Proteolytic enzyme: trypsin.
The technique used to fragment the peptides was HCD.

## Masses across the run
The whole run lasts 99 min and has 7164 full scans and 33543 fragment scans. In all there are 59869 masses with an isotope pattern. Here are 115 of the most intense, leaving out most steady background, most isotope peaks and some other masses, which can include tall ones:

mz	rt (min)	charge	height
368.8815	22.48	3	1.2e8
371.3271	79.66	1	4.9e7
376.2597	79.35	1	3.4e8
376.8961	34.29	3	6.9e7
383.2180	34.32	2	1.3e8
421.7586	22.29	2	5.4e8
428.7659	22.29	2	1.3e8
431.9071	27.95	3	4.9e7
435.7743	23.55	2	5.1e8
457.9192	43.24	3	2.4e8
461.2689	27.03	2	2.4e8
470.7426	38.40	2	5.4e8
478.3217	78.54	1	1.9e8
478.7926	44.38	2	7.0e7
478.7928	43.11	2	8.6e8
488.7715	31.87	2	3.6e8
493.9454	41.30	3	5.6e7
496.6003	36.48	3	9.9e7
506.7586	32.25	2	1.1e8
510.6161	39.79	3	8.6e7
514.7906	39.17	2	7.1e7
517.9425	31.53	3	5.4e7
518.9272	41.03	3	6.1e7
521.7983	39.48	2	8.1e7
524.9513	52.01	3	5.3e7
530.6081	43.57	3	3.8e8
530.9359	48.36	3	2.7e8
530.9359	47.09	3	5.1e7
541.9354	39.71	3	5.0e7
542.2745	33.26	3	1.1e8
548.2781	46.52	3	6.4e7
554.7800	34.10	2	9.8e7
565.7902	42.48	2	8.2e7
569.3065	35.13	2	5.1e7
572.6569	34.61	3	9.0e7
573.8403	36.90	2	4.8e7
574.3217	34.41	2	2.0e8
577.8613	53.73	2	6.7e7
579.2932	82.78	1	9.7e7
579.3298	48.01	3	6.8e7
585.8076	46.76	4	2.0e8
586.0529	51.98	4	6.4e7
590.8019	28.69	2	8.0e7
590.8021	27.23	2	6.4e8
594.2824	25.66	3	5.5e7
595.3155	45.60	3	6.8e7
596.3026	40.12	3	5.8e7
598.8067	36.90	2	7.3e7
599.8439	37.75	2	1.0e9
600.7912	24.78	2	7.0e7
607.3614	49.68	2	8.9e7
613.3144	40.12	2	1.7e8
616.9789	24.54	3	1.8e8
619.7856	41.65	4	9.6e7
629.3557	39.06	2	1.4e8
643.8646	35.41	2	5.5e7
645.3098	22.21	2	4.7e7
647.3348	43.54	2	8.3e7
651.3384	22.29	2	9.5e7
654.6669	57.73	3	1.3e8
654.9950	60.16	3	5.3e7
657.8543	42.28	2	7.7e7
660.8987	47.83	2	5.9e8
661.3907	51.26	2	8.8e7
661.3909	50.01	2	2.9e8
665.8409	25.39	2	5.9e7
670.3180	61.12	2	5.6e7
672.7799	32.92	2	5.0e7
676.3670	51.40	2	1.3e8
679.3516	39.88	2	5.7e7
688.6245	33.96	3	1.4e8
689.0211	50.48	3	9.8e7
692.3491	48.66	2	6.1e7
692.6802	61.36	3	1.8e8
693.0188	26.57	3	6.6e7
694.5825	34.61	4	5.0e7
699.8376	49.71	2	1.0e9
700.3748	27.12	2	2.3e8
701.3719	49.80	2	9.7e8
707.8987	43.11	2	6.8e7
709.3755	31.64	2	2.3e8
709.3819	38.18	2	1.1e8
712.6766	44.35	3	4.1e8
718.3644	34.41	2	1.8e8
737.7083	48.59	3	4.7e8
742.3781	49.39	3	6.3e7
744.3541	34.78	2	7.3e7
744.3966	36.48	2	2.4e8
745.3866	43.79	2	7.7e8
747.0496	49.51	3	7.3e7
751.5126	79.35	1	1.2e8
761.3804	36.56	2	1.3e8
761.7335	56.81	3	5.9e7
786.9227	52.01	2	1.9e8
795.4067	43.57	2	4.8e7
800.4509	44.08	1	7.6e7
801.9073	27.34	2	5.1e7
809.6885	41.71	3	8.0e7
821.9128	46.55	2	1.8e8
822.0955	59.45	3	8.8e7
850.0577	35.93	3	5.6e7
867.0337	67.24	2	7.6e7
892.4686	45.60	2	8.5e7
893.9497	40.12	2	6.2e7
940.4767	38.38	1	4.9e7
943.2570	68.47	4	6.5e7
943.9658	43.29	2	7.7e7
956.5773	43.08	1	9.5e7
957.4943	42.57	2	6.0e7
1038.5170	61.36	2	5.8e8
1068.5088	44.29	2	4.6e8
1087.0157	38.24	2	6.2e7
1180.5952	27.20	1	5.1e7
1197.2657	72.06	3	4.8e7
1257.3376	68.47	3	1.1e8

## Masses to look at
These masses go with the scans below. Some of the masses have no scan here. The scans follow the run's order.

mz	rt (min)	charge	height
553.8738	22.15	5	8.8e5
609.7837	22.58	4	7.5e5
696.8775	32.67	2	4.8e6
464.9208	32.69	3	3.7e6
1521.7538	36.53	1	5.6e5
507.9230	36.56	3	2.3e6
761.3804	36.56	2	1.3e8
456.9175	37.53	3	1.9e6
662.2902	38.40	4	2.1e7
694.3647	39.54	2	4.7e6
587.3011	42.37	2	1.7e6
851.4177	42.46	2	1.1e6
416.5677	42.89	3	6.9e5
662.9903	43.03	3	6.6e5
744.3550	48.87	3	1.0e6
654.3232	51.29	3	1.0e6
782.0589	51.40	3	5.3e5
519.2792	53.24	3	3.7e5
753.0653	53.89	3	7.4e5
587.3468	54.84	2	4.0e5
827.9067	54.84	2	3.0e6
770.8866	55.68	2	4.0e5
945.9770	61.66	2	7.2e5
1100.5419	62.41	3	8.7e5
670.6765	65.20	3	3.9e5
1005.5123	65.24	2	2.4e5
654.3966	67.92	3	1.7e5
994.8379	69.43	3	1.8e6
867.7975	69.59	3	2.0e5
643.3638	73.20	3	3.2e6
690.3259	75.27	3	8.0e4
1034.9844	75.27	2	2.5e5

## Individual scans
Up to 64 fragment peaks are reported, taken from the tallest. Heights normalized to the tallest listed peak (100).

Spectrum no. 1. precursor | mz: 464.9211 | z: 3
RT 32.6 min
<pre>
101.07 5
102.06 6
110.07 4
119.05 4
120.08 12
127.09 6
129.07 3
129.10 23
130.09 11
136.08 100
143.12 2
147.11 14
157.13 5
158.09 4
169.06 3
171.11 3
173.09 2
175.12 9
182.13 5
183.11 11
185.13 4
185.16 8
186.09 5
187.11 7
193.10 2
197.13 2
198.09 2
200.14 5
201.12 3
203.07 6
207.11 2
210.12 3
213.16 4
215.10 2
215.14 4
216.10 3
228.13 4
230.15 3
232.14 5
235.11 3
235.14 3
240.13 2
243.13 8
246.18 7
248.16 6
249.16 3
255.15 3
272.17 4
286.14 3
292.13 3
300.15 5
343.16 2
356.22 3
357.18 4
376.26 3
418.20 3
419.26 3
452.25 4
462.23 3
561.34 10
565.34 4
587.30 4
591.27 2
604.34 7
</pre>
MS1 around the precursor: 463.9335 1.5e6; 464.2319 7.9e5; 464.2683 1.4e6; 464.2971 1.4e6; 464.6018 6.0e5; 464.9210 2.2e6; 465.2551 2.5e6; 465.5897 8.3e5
Peak assignments:
y1 +K: 147.11
y2 +T: 248.16
y3 +K(carb): 419.26
y5 +GQ: 604.34
b2 +LA: 185.13
b3 +D: 300.15
y1-H2O: 129.10
y1-NH3: 130.09
y2-H2O: 230.15
b5-H2O: 452.25
a2: 157.13
internal VAG: 228.13
internal ADV: 286.14
internal AGY: 292.13
internal DVAG: 343.16
imm Q: 101.07
imm Y: 136.08
First choice: LADVAGYVGQK(carb)TK 0.90

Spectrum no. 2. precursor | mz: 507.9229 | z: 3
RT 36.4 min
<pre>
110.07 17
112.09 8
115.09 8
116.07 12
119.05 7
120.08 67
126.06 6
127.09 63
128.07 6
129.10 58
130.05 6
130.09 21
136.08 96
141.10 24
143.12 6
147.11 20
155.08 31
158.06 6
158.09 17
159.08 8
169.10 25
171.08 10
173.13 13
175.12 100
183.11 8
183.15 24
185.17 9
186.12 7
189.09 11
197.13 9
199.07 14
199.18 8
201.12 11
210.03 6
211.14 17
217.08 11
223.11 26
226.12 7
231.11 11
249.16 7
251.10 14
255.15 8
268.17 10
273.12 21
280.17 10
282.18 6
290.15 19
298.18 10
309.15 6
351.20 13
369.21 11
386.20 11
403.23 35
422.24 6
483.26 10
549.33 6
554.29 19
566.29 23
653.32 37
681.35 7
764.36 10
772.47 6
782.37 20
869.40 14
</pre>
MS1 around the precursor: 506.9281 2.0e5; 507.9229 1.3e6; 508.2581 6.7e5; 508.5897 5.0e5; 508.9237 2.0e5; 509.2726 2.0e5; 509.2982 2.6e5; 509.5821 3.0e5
Peak assignments:
y1 +R: 175.12
y2 +D: 290.15
y3 +L: 403.23
y4 +Y: 566.29
y5 +S: 653.32
y6 +E: 782.37
y7 +S: 869.40
b2 +AP: 169.10
b3 +L: 282.18
b4 +S: 369.21
b6 +AN: 554.29
y1-NH3: 158.09
y2-NH3: 273.12
y3-NH3: 386.20
y6-H2O: 764.36
b4-H2O: 351.20
b5-H2O: 422.24
a2: 141.10
internal SA: 159.08
internal LS-CO: 173.13
internal LS-H2O: 183.11
internal PL-CO: 183.15
internal SE-CO: 189.09
internal SE-H2O: 199.07
internal LS: 201.12
internal PL: 211.14
internal SE: 217.08
internal SY-CO: 223.11
internal SY: 251.10
internal PLS-H2O: 280.17
internal PLS: 298.18
internal PLSAN: 483.26
imm R-NH3: 112.09
imm Y: 136.08
First choice: APLSANVSESYLDR 0.99

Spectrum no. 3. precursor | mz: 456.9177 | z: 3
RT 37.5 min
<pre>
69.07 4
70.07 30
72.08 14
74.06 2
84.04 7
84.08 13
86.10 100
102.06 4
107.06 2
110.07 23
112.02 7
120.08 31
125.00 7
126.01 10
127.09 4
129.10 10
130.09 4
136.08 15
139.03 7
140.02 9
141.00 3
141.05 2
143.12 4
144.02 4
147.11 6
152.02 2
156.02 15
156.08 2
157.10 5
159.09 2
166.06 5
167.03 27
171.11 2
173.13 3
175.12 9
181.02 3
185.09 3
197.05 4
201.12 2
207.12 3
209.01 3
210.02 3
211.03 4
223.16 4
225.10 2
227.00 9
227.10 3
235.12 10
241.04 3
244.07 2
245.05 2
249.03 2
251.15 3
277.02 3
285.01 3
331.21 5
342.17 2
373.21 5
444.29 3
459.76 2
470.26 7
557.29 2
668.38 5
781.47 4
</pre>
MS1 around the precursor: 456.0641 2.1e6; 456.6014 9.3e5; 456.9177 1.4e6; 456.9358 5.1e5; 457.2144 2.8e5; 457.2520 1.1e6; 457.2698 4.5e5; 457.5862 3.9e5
Peak assignments:
y1 +R: 175.12
y3 +GV: 331.21
y4 +L: 444.29
y6 +SH: 668.38
y7 +L: 781.47
y8++ +H: 459.76
a1: 84.04
internal GV-CO: 129.10
internal LG-CO: 143.12
internal GV: 157.10
internal LG: 171.11
internal LS-CO: 173.13
internal LS: 201.12
internal PH-CO: 207.12
internal HL-CO: 223.16
internal SH: 225.10
internal PH: 235.12
internal HL: 251.15
imm P: 70.07
imm V: 72.08
imm L/I: 86.10
imm E: 102.06
imm H: 110.07
First choice: (pyro)-QELPHLSHLGVR 0.99

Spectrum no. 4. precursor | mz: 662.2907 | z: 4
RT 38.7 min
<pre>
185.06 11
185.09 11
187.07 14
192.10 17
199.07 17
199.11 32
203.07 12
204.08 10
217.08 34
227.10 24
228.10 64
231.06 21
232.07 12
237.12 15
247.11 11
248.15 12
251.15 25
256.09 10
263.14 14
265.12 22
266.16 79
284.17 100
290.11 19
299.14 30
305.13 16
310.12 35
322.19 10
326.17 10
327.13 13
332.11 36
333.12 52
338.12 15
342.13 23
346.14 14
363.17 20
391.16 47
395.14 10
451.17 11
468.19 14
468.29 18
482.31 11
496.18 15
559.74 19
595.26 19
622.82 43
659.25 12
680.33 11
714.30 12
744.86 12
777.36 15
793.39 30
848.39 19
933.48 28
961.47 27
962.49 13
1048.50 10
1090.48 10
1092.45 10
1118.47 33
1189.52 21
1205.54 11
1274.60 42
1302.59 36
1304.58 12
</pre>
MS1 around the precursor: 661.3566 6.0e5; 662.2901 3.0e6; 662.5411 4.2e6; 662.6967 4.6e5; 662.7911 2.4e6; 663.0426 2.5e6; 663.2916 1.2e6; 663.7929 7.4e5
Peak assignments:
y2 +HK: 284.17
y4 +AL: 468.29
y11++: 622.82
y12++ +D: 680.33
y13++ +E: 744.86
y14++ +P: 793.39
b3 +TGC(pam): 333.12
b4 +Y: 496.18
b5 +Y: 659.25
y2-H2O: 266.16
a3: 305.13
a4: 468.19
internal ALH: 322.19
internal TDD: 332.11
internal PED: 342.13
internal DFAG: 391.16
internal GC(pam)Y: 395.14
internal PEDTRD: 714.30
First choice: TGC(pam)YYTDDAPEDTRDFAGEALHK 0.40

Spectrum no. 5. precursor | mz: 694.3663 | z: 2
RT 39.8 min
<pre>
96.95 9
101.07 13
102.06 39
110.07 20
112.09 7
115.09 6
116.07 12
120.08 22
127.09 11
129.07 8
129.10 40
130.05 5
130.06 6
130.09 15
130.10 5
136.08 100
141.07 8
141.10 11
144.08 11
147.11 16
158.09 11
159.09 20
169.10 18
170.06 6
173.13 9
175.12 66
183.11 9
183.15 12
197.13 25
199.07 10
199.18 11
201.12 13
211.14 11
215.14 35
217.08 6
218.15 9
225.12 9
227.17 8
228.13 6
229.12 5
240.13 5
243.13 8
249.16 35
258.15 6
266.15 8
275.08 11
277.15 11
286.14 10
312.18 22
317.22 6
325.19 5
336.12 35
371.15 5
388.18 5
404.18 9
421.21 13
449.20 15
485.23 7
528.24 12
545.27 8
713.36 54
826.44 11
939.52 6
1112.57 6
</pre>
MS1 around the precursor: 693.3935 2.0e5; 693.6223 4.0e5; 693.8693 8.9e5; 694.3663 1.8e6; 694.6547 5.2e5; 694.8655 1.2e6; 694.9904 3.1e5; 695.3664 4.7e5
Peak assignments:
y1 +R: 175.12
y5: 545.27
y7 +PA: 713.36
y8 +I: 826.44
y9 +I: 939.52
b2 +IY: 277.15
b4 +GD: 449.20
y1-NH3: 158.09
y5-NH3: 528.24
a2: 249.16
a4: 421.21
internal APA: 240.13
internal PAP: 266.15
internal GDI: 286.14
internal YGD: 336.12
internal PASD: 371.15
imm R-NH3: 112.09
imm Y: 136.08
First choice: IYGDIIPAPASDR 0.99

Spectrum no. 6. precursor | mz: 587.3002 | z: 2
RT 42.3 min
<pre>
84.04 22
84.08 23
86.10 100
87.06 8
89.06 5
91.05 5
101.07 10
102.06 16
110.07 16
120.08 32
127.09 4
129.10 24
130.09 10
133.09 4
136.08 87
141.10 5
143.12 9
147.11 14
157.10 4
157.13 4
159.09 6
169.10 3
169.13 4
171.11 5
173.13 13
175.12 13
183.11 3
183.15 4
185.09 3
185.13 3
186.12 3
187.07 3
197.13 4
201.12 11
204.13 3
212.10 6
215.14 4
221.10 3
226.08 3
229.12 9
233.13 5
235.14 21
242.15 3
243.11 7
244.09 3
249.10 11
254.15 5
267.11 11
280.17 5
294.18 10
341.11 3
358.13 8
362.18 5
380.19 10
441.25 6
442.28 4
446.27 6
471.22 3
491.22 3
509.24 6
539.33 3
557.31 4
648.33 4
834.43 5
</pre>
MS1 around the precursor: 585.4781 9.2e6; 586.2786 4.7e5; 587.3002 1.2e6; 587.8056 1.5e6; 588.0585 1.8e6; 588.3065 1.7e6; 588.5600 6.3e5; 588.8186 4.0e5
Peak assignments:
y1 +K: 147.11
y2 +F: 294.18
y3 +F: 441.25
y1-H2O: 129.10
y1-NH3: 130.09
a2: 235.14
internal DL-CO: 201.12
internal DL: 229.12
internal NQ: 243.11
internal QD: 244.09
internal NQD: 358.13
internal NQDL: 471.22
imm Q-NH3: 84.04
imm K-NH3: 84.08
imm L/I: 86.10
imm N: 87.06
imm Q: 101.07
imm F: 120.08
imm Y: 136.08
First choice: VYNQDLFFK 0.85

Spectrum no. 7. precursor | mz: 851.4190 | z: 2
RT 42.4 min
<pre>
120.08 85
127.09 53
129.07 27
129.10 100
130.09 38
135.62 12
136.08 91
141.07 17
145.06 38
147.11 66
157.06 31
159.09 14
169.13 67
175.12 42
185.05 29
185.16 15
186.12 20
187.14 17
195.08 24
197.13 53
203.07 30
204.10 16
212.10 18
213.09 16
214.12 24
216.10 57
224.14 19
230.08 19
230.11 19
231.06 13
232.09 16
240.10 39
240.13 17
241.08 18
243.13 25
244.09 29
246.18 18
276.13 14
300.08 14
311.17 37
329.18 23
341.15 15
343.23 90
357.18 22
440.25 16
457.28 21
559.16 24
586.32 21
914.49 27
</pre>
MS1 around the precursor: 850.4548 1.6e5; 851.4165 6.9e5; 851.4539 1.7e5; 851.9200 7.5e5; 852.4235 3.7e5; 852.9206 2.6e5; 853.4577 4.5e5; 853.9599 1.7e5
Peak assignments:
y1 +K: 147.11
y2 +V: 246.18
y3 +P: 343.23
y4 +N: 457.28
y5 +E: 586.32
y8 +SQI: 914.49
b2 +SG: 145.06
b3 +S: 232.09
y1-H2O: 129.10
y1-NH3: 130.09
y4-NH3: 440.25
b6-NH3: 559.16
a3: 204.10
internal NPV: 311.17
internal ISQ: 329.18
internal ENP: 341.15
internal IEN: 357.18
First choice: SGSDDNVISQIENPVK 0.99

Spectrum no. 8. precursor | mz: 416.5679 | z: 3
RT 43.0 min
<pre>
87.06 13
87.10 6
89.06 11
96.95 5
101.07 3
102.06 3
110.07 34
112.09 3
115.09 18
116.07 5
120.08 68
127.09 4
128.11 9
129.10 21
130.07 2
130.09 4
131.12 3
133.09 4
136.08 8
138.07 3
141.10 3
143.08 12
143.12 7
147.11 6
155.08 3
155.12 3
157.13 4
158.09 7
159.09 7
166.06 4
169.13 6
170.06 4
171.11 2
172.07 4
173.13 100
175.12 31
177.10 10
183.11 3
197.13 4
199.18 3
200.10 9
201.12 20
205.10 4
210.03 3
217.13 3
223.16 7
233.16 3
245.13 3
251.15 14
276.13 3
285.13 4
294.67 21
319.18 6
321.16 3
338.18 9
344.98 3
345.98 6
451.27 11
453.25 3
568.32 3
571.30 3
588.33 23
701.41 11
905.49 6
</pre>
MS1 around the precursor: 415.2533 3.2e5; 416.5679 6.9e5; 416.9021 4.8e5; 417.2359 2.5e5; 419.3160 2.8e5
Peak assignments:
y1 +R: 175.12
y2 +Y: 338.18
y3 +I: 451.27
y4 +H: 588.33
y4++: 294.67
y5 +I: 701.41
y7 +GF: 905.49
y7++: 453.25
b2 +SL: 201.12
y1-NH3: 158.09
y2-NH3: 321.16
y4-NH3: 571.30
b2-H2O: 183.11
a2: 173.13
internal AA-CO: 115.09
internal AA: 143.08
internal GF-CO: 177.10
internal AAG: 200.10
internal GF: 205.10
internal IH-CO: 223.16
internal IH: 251.15
internal AGF: 276.13
imm H: 110.07
imm R-NH3: 112.09
imm F: 120.08
imm Y: 136.08
First choice: SLAAGFIHIYR 0.99

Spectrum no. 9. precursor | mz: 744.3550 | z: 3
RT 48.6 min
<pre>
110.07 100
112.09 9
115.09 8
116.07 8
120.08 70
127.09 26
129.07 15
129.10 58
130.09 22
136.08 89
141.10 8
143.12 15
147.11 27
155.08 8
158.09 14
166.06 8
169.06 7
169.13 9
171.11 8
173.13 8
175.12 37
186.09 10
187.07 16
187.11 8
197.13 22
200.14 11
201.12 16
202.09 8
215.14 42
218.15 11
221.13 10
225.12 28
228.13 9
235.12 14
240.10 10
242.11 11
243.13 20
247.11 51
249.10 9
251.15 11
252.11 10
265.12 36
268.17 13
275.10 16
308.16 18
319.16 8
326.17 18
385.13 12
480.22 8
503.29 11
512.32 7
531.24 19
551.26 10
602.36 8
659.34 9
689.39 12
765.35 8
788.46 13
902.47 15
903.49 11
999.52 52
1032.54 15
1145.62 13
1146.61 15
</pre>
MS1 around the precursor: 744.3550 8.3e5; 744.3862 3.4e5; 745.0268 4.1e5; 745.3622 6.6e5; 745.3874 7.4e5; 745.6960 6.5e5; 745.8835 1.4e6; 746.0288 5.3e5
Peak assignments:
y1 +R: 175.12
y5: 503.29
y6 +V: 602.36
y7 +S: 689.39
y8 +V: 788.46
y9 +D: 903.49
y10 +E: 1032.54
y11 +L: 1145.62
y1-NH3: 158.09
b2-H2O: 275.10
a2: 265.12
internal GLG: 228.13
imm H: 110.07
imm R-NH3: 112.09
imm Y: 136.08
First choice: EYEGLGDGQHLEDVSVSLAGR 0.90

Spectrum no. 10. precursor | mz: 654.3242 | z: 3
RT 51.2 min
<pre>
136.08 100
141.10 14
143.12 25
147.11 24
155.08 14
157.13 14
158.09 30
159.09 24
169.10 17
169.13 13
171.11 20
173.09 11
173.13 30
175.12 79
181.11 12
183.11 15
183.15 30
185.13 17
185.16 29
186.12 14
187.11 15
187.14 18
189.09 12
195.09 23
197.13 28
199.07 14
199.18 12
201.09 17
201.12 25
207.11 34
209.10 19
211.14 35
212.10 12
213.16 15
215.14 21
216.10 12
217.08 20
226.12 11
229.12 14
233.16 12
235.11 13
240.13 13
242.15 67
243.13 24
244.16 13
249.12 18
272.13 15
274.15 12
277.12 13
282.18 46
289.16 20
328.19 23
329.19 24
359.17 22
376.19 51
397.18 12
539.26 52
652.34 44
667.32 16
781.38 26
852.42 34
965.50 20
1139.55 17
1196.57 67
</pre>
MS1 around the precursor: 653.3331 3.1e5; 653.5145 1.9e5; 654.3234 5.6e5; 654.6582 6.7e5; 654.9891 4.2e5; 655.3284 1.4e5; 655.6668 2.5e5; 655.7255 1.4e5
Peak assignments:
y1 +R: 175.12
y3 +GG: 289.16
y4 +S: 376.19
y5 +Y: 539.26
y6 +L: 652.34
y7 +E: 781.38
y8 +A: 852.42
y9 +L: 965.50
y10 +C(pam): 1139.55
y11 +G: 1196.57
y12++ +H: 667.32
b3 +AGL: 242.15
y1-NH3: 158.09
y3-NH3: 272.13
y4-NH3: 359.17
internal GL-CO: 143.12
internal LA-CO: 157.13
internal VS-H2O: 169.10
internal GL: 171.11
internal EA-CO: 173.09
internal AH-CO: 181.11
internal LA: 185.13
internal LV-CO: 185.16
internal VS: 187.11
internal SE-CO: 189.09
internal HG: 195.09
internal SE-H2O: 199.07
internal EA: 201.09
internal AH: 209.10
internal LV: 213.16
internal EL-CO: 215.14
internal SE: 217.08
internal EL: 243.13
imm Y: 136.08
First choice: AGLVSEAHGC(pam)LAELYSGGR 0.90

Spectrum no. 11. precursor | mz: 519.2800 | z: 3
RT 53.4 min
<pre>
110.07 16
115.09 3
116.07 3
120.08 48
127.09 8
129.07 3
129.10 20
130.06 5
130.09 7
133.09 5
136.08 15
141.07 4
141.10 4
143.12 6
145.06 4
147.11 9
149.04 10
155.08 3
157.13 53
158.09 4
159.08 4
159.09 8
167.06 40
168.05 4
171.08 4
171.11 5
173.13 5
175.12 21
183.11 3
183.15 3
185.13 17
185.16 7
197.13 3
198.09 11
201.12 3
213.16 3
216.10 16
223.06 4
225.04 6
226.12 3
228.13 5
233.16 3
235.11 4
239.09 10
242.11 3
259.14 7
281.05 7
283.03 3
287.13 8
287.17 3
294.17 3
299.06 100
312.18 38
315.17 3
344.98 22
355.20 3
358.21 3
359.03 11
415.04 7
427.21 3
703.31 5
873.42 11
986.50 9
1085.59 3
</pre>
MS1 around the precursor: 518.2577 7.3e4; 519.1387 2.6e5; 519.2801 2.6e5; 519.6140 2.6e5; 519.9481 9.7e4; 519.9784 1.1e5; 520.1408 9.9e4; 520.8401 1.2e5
Peak assignments:
y1 +R: 175.12
y2 +H: 312.18
y3 +D: 427.21
y5 +FE: 703.31
y7 +GL: 873.42
y8 +L: 986.50
b2 +AI: 185.13
y1-NH3: 158.09
y2-H2O: 294.17
a2: 157.13
internal ASG-H2O: 198.09
internal ASG: 216.10
internal GAV: 228.13
internal ASGA: 287.13
internal SGAV: 315.17
imm H: 110.07
imm F: 120.08
First choice: AIASGAVLGLFEDHR 0.99

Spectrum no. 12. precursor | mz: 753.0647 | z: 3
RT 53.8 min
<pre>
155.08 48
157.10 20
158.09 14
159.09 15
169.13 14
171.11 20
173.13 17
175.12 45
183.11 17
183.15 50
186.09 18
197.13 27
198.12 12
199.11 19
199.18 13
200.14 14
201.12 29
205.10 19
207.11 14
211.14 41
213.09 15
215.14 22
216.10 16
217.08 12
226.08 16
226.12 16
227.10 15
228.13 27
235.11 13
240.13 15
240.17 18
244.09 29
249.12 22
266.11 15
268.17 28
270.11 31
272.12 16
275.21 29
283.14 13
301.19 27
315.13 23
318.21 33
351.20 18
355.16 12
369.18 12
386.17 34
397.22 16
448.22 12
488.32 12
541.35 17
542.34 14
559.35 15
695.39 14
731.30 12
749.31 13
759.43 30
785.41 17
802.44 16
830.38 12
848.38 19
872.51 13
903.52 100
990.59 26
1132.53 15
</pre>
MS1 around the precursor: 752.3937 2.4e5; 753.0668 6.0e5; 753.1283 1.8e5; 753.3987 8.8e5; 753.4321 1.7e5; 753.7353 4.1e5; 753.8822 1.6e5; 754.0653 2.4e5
Peak assignments:
y2 +K(carb)K: 318.21
y4 +AV: 488.32
y5 +A: 559.35
y7 +NE: 802.44
b2 +VG: 157.10
b3 +D: 272.12
b8: 749.31
b9 +V: 848.38
b12 +VQG: 1132.53
y2-NH3: 301.19
y5-NH3: 542.34
y7-NH3: 785.41
b8-H2O: 731.30
b9-H2O: 830.38
First choice: VGDGFSEGVVQGPLINEAAVK(carb)K 0.20; or VGDGFSEGVVQGPLINEAAVKK(carb) 0.15
Too few site-determining ions to place the modification firmly.

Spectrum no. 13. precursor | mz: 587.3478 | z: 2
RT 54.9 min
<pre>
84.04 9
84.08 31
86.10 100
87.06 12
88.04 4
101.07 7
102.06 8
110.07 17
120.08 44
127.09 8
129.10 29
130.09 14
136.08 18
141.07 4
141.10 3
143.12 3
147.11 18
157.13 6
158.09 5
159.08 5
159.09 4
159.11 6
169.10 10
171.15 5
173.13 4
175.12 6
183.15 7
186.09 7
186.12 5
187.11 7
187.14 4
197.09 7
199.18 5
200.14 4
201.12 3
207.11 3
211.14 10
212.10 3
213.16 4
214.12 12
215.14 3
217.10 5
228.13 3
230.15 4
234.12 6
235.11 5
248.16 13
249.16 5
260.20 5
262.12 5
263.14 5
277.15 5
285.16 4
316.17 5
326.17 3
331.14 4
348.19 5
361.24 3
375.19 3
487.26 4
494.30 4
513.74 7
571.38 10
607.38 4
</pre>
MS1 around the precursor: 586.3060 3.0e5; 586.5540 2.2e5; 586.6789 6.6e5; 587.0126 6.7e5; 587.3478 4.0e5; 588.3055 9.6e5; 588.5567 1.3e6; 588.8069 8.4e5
Peak assignments: -
First choice: no confident match

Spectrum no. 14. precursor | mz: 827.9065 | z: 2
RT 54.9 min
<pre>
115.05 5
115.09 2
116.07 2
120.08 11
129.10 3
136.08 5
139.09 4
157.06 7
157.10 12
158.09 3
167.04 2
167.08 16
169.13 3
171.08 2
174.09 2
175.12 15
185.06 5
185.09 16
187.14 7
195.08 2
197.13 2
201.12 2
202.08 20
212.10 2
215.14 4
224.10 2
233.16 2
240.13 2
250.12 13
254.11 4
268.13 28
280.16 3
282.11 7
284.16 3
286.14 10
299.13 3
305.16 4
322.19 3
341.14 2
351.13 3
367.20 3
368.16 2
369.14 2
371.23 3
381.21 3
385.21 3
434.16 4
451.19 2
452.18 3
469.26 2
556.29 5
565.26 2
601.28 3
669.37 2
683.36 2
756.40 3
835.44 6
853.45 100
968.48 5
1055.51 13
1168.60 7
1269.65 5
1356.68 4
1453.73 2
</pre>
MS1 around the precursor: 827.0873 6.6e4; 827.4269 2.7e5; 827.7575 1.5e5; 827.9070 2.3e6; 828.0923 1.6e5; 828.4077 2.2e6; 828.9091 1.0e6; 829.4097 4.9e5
Peak assignments:
y1 +R: 175.12
y2 +F: 322.19
y3 +F: 469.26
y4 +S: 556.29
y5 +L: 669.37
y6 +S: 756.40
y7 +P: 853.45
y8 +D: 968.48
y9 +S: 1055.51
y10 +L: 1168.60
y11 +T: 1269.65
y12 +S: 1356.68
y13 +P: 1453.73
b2 +SN: 202.08
b3 +P: 299.13
y1-NH3: 158.09
y2-NH3: 305.16
y7-H2O: 835.44
b2-NH3: 185.06
b3-NH3: 282.11
b4-H2O: 368.16
b4-NH3: 369.14
a2: 174.09
internal PS-CO: 157.10
internal PS-H2O: 167.08
internal PS: 185.09
internal TL-CO: 187.14
internal TL-H2O: 197.13
internal LS: 201.12
internal NP: 212.10
internal TL: 215.14
internal PST-H2O: 268.13
internal PST: 286.14
internal PSLS: 385.21
internal PSTLSD: 601.28
imm F: 120.08
First choice: SNPSTLSDPSLSFFR 0.99

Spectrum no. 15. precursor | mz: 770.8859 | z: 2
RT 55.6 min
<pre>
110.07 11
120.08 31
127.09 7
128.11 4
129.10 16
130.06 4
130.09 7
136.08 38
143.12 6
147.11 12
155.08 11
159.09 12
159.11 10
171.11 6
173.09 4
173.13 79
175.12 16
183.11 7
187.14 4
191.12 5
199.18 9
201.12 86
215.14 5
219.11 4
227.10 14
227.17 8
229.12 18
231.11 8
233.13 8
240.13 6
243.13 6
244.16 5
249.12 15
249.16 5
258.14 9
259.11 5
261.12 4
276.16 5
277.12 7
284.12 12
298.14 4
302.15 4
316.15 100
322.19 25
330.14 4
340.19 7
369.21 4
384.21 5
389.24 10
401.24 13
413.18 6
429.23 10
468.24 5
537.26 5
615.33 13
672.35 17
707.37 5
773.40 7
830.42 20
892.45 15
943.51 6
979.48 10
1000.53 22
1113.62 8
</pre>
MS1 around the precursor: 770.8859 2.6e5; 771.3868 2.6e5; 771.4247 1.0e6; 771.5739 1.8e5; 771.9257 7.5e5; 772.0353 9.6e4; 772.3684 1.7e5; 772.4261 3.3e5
Peak assignments:
y1 +R: 175.12
y2 +F: 322.19
y8: 892.45
y9 +S: 979.48
b2 +EF: 277.12
b2-H2O: 259.11
b3-H2O: 330.14
a2: 249.12
imm F: 120.08
First choice: EFATLSPSLASDFR 0.90
Apparently also in the isolation window: SIDIIGLGTGPELEK/2 at m/z 771.42, with y1 147.11, b2 201.12, y2 276.16, b3 316.15, y3 389.24, b4 429.23, y5 615.33, y6 672.35, y7 773.40, y8 830.42, y9 943.51, y10 1000.53, y11 1113.62

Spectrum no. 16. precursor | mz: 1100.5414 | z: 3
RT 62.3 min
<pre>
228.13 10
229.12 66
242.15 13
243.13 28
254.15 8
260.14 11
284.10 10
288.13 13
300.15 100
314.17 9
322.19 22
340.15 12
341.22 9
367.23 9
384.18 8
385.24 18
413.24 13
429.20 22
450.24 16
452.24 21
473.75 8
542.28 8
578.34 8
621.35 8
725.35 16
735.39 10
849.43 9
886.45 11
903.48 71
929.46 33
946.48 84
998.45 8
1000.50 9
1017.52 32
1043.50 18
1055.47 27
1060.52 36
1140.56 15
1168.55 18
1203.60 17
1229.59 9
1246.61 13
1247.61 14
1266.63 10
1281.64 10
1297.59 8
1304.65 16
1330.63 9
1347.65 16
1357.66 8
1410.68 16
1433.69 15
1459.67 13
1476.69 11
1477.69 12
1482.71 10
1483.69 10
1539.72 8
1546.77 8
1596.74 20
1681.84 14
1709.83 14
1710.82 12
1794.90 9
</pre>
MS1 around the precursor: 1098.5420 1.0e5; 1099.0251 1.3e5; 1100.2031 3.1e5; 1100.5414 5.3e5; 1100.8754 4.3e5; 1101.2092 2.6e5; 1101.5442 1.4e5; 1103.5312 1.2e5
Peak assignments:
y2 +FR: 322.19
y3 +Q: 450.24
y9: 1247.61
y11 +ET: 1477.69
b2 +LD: 229.12
b3 +A: 300.15
b4 +L: 413.24
b5 +E: 542.28
b11: 1266.63
b13 +SE: 1482.71
b14 +G: 1539.72
b15 +G: 1596.74
b16 +L: 1709.83
b24++: 1347.65
y10-H2O: 1330.63
y11-H2O: 1459.67
a4: 385.24
a16: 1681.84
internal GGL: 228.13
internal ALE: 314.17
internal GGLI: 341.22
internal DALE: 429.20
internal PDNRIE: 725.35
First choice: LDALEPDNRIESEGGLIETW(ox)NPNNRQFR 0.50; or LDALEPDNRIESEGGLIETWNP(ox)NNRQFR 0.20
Too few site-determining ions to place the modification firmly.

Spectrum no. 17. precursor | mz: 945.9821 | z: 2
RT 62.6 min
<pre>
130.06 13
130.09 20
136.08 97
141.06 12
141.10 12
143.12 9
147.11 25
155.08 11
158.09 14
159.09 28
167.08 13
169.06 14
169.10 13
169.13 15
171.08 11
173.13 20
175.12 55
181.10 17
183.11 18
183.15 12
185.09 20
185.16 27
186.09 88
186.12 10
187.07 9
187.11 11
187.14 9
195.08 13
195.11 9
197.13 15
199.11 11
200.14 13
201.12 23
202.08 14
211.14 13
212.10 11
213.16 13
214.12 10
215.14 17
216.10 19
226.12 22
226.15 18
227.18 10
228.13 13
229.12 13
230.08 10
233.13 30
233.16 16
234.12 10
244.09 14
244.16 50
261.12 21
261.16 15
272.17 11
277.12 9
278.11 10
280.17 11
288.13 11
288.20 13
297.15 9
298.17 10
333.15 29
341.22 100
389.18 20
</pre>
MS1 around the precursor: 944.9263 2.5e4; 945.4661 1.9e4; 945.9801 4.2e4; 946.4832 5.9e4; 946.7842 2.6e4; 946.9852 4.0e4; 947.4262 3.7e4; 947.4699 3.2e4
Peak assignments: -
First choice: not identified

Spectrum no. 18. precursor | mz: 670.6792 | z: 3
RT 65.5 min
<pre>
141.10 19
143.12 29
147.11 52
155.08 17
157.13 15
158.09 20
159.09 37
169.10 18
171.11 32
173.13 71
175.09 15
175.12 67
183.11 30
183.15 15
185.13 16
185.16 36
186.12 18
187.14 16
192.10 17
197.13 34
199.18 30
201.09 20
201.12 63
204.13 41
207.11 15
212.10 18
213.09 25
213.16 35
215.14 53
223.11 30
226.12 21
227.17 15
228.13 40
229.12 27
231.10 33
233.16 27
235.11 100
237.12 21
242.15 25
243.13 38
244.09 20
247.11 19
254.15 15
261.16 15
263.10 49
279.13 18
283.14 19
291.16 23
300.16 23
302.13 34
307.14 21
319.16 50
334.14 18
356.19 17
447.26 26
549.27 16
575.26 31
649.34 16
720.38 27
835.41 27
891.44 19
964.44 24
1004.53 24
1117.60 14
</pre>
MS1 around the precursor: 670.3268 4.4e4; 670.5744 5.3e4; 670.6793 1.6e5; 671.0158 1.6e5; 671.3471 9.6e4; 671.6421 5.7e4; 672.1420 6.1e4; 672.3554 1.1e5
Peak assignments:
y1 +K: 147.11
y2 +G: 204.13
y3 +N(deam): 319.16
y4 +K: 447.26
y8: 891.44
y9 +L: 1004.53
b2 +LS: 201.12
y2-H2O: 186.12
y3-NH3: 302.13
b2-H2O: 183.11
a2: 173.13
internal EAV: 300.16
First choice: LSYTEAVEILEESVKN(deam)GK 0.90

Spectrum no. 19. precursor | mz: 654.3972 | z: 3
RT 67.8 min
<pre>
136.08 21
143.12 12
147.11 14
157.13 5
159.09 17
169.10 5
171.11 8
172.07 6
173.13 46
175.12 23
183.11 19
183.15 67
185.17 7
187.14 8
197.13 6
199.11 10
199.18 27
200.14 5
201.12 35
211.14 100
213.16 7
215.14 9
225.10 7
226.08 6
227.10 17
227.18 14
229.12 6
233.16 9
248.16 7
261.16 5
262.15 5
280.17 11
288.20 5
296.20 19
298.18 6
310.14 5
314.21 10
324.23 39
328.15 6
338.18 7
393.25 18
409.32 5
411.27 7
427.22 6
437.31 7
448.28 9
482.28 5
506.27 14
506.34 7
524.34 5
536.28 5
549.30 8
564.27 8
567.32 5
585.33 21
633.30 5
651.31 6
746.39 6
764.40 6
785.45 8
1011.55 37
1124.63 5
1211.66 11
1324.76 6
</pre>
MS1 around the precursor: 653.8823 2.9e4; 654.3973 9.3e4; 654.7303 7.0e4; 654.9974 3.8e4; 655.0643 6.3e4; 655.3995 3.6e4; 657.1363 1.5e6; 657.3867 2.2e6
Peak assignments:
y1 +K: 147.11
y2 +T: 248.16
y4 +SL: 448.28
y5 +H: 585.33
y7 +TV: 785.45
y9 +PE: 1011.55
y9++: 506.27
y10 +L: 1124.63
y11 +S: 1211.66
y12 +L: 1324.76
b2 +IS: 201.12
b3 +I: 314.21
b5 +PL: 524.34
y5-H2O: 567.32
b2-H2O: 183.11
b3-H2O: 296.20
b4-H2O: 393.25
a2: 173.13
internal SIP-H2O: 280.17
internal SIP: 298.18
internal PET-H2O: 310.14
internal IPL: 324.23
internal PET: 328.15
internal TVH: 338.18
internal SLPE: 427.22
internal IPLI: 437.31
internal PETVH: 564.27
internal PETVHS: 651.31
First choice: ISIPLILSLPETVHSLTK 0.99

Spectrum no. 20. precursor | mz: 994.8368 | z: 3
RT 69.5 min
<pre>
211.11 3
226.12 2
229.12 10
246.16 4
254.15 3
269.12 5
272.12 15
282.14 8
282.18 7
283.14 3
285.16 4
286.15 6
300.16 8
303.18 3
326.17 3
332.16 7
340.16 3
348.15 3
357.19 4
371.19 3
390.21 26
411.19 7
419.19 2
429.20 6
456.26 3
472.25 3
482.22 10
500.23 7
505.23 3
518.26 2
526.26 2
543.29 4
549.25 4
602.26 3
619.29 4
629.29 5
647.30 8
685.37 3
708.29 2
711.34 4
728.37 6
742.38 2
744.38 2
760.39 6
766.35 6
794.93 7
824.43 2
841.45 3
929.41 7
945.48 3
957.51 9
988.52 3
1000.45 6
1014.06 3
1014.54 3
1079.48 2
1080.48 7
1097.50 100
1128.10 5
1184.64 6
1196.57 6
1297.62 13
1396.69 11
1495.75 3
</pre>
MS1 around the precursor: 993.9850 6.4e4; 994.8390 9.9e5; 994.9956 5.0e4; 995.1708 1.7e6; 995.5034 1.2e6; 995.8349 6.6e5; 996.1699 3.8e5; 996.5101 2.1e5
Peak assignments: -
First choice: none found

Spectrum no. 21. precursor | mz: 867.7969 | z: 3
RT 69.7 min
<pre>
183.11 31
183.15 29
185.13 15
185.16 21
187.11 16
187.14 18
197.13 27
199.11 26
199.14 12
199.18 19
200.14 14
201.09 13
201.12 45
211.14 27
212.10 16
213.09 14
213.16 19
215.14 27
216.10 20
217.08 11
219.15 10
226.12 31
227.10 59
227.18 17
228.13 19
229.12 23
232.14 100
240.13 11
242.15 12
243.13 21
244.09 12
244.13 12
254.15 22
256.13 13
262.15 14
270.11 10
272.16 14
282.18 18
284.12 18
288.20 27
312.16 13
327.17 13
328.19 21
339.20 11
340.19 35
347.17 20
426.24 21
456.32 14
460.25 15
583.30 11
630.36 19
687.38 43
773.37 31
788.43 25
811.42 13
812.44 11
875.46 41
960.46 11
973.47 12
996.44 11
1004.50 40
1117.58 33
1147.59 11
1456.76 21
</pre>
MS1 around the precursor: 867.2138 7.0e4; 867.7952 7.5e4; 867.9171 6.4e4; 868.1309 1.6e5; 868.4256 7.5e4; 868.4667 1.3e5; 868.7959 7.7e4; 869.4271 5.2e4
Peak assignments:
y2 +GR: 232.14
y3 +D: 347.17
y4 +L: 460.25
y6 +GL: 630.36
y7 +G: 687.38
y8 +T: 788.43
y9 +S: 875.46
y10 +E: 1004.50
y11 +L: 1117.58
y14 +PEL: 1456.76
b2 +VT: 201.12
b3 +A: 272.16
b2-H2O: 183.11
b3-H2O: 254.15
b5-H2O: 426.24
internal TGG: 216.10
internal TAA-H2O: 226.12
internal GGL: 228.13
internal TAA: 244.13
internal PEL: 340.19
First choice: VTAATLSELSTAPELLESTGGLLDGR 0.90

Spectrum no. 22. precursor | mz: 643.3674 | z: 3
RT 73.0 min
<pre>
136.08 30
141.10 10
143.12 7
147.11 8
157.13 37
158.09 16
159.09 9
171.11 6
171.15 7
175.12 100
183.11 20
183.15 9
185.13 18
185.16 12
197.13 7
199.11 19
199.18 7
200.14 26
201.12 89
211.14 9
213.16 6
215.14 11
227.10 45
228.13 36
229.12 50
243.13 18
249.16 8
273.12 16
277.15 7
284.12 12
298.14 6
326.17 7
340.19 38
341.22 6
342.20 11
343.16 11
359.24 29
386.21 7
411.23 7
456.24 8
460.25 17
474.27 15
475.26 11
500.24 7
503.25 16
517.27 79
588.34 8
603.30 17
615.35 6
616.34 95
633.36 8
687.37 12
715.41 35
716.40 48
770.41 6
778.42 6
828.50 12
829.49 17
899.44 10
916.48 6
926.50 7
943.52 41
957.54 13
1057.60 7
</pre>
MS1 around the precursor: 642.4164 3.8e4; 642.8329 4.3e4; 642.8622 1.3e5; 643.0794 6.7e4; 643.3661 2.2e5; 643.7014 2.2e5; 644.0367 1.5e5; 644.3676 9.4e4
Peak assignments: -
First choice: unassigned

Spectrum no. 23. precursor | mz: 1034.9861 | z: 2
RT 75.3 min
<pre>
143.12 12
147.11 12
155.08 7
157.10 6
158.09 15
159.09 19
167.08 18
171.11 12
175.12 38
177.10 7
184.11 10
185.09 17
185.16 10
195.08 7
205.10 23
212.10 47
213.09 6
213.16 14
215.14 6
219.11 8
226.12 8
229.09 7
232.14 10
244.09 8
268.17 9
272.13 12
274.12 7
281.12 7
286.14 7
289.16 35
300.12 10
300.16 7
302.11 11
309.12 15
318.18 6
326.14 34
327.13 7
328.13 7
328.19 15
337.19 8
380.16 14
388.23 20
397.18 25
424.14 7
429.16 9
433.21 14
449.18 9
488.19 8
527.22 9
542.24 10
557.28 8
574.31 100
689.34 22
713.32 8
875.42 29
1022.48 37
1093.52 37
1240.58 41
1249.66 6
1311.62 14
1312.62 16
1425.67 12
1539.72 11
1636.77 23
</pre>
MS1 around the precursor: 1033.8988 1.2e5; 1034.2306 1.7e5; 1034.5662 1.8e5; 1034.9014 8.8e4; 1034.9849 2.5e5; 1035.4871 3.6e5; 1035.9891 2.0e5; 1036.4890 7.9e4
Peak assignments:
y1 +R: 175.12
y2 +G: 232.14
y3 +G: 289.16
y4 +V: 388.23
y5 +W: 574.31
y6 +D: 689.34
y7 +W: 875.42
y8 +F: 1022.48
y9 +A: 1093.52
y10 +F: 1240.58
y11 +A: 1311.62
y12 +N: 1425.67
y13 +N: 1539.72
y14 +P: 1636.77
b2 +FG: 205.10
b3 +I: 318.18
b4 +D: 433.21
y1-NH3: 158.09
y3-NH3: 272.13
y5-NH3: 557.28
a2: 177.10
internal GI-CO: 143.12
internal VG: 157.10
internal GI: 171.11
internal PN-CO: 184.11
internal DP-CO: 185.09
internal PN: 212.10
internal DP: 213.09
internal AF: 219.11
internal NN: 229.09
internal WD-CO: 274.12
internal GID: 286.14
internal WD: 302.11
internal PNN: 326.14
internal DPN: 327.13
internal PNNA: 397.18
internal FWD: 449.18
internal WDW: 488.19
imm W: 159.09
y11 isotope: 1312.62
First choice: FGIDPNNAFAFWDWVGGR 0.99

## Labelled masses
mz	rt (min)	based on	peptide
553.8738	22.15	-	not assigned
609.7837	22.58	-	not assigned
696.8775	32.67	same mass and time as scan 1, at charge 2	LADVAGYVGQK(carb)TK
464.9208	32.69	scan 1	LADVAGYVGQK(carb)TK
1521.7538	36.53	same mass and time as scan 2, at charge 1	APLSANVSESYLDR
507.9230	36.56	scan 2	APLSANVSESYLDR
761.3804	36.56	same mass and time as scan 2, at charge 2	APLSANVSESYLDR
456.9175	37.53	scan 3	(pyro)-QELPHLSHLGVR
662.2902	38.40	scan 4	TGC(pam)YYTDDAPEDTRDFAGEALHK (only a guess)
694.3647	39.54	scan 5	IYGDIIPAPASDR
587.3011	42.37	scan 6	VYNQDLFFK
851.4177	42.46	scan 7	SGSDDNVISQIENPVK
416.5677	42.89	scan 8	SLAAGFIHIYR
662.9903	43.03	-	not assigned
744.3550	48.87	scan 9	EYEGLGDGQHLEDVSVSLAGR
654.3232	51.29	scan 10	AGLVSEAHGC(pam)LAELYSGGR
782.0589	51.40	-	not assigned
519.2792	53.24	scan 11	AIASGAVLGLFEDHR
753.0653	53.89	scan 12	VGDGFSEGVVQGPLINEAAVK(carb)K (only a guess)
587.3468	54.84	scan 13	not assigned
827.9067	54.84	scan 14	SNPSTLSDPSLSFFR
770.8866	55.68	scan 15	EFATLSPSLASDFR
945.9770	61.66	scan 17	not assigned
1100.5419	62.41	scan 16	LDALEPDNRIESEGGLIETW(ox)NPNNRQFR (uncertain)
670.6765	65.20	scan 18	LSYTEAVEILEESVKN(deam)GK
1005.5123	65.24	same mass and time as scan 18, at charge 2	LSYTEAVEILEESVKN(deam)GK
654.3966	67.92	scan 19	ISIPLILSLPETVHSLTK
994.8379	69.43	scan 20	not assigned
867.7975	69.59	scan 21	VTAATLSELSTAPELLESTGGLLDGR
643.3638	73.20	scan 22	not assigned
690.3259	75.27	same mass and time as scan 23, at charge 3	FGIDPNNAFAFWDWVGGR
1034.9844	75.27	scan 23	FGIDPNNAFAFWDWVGGR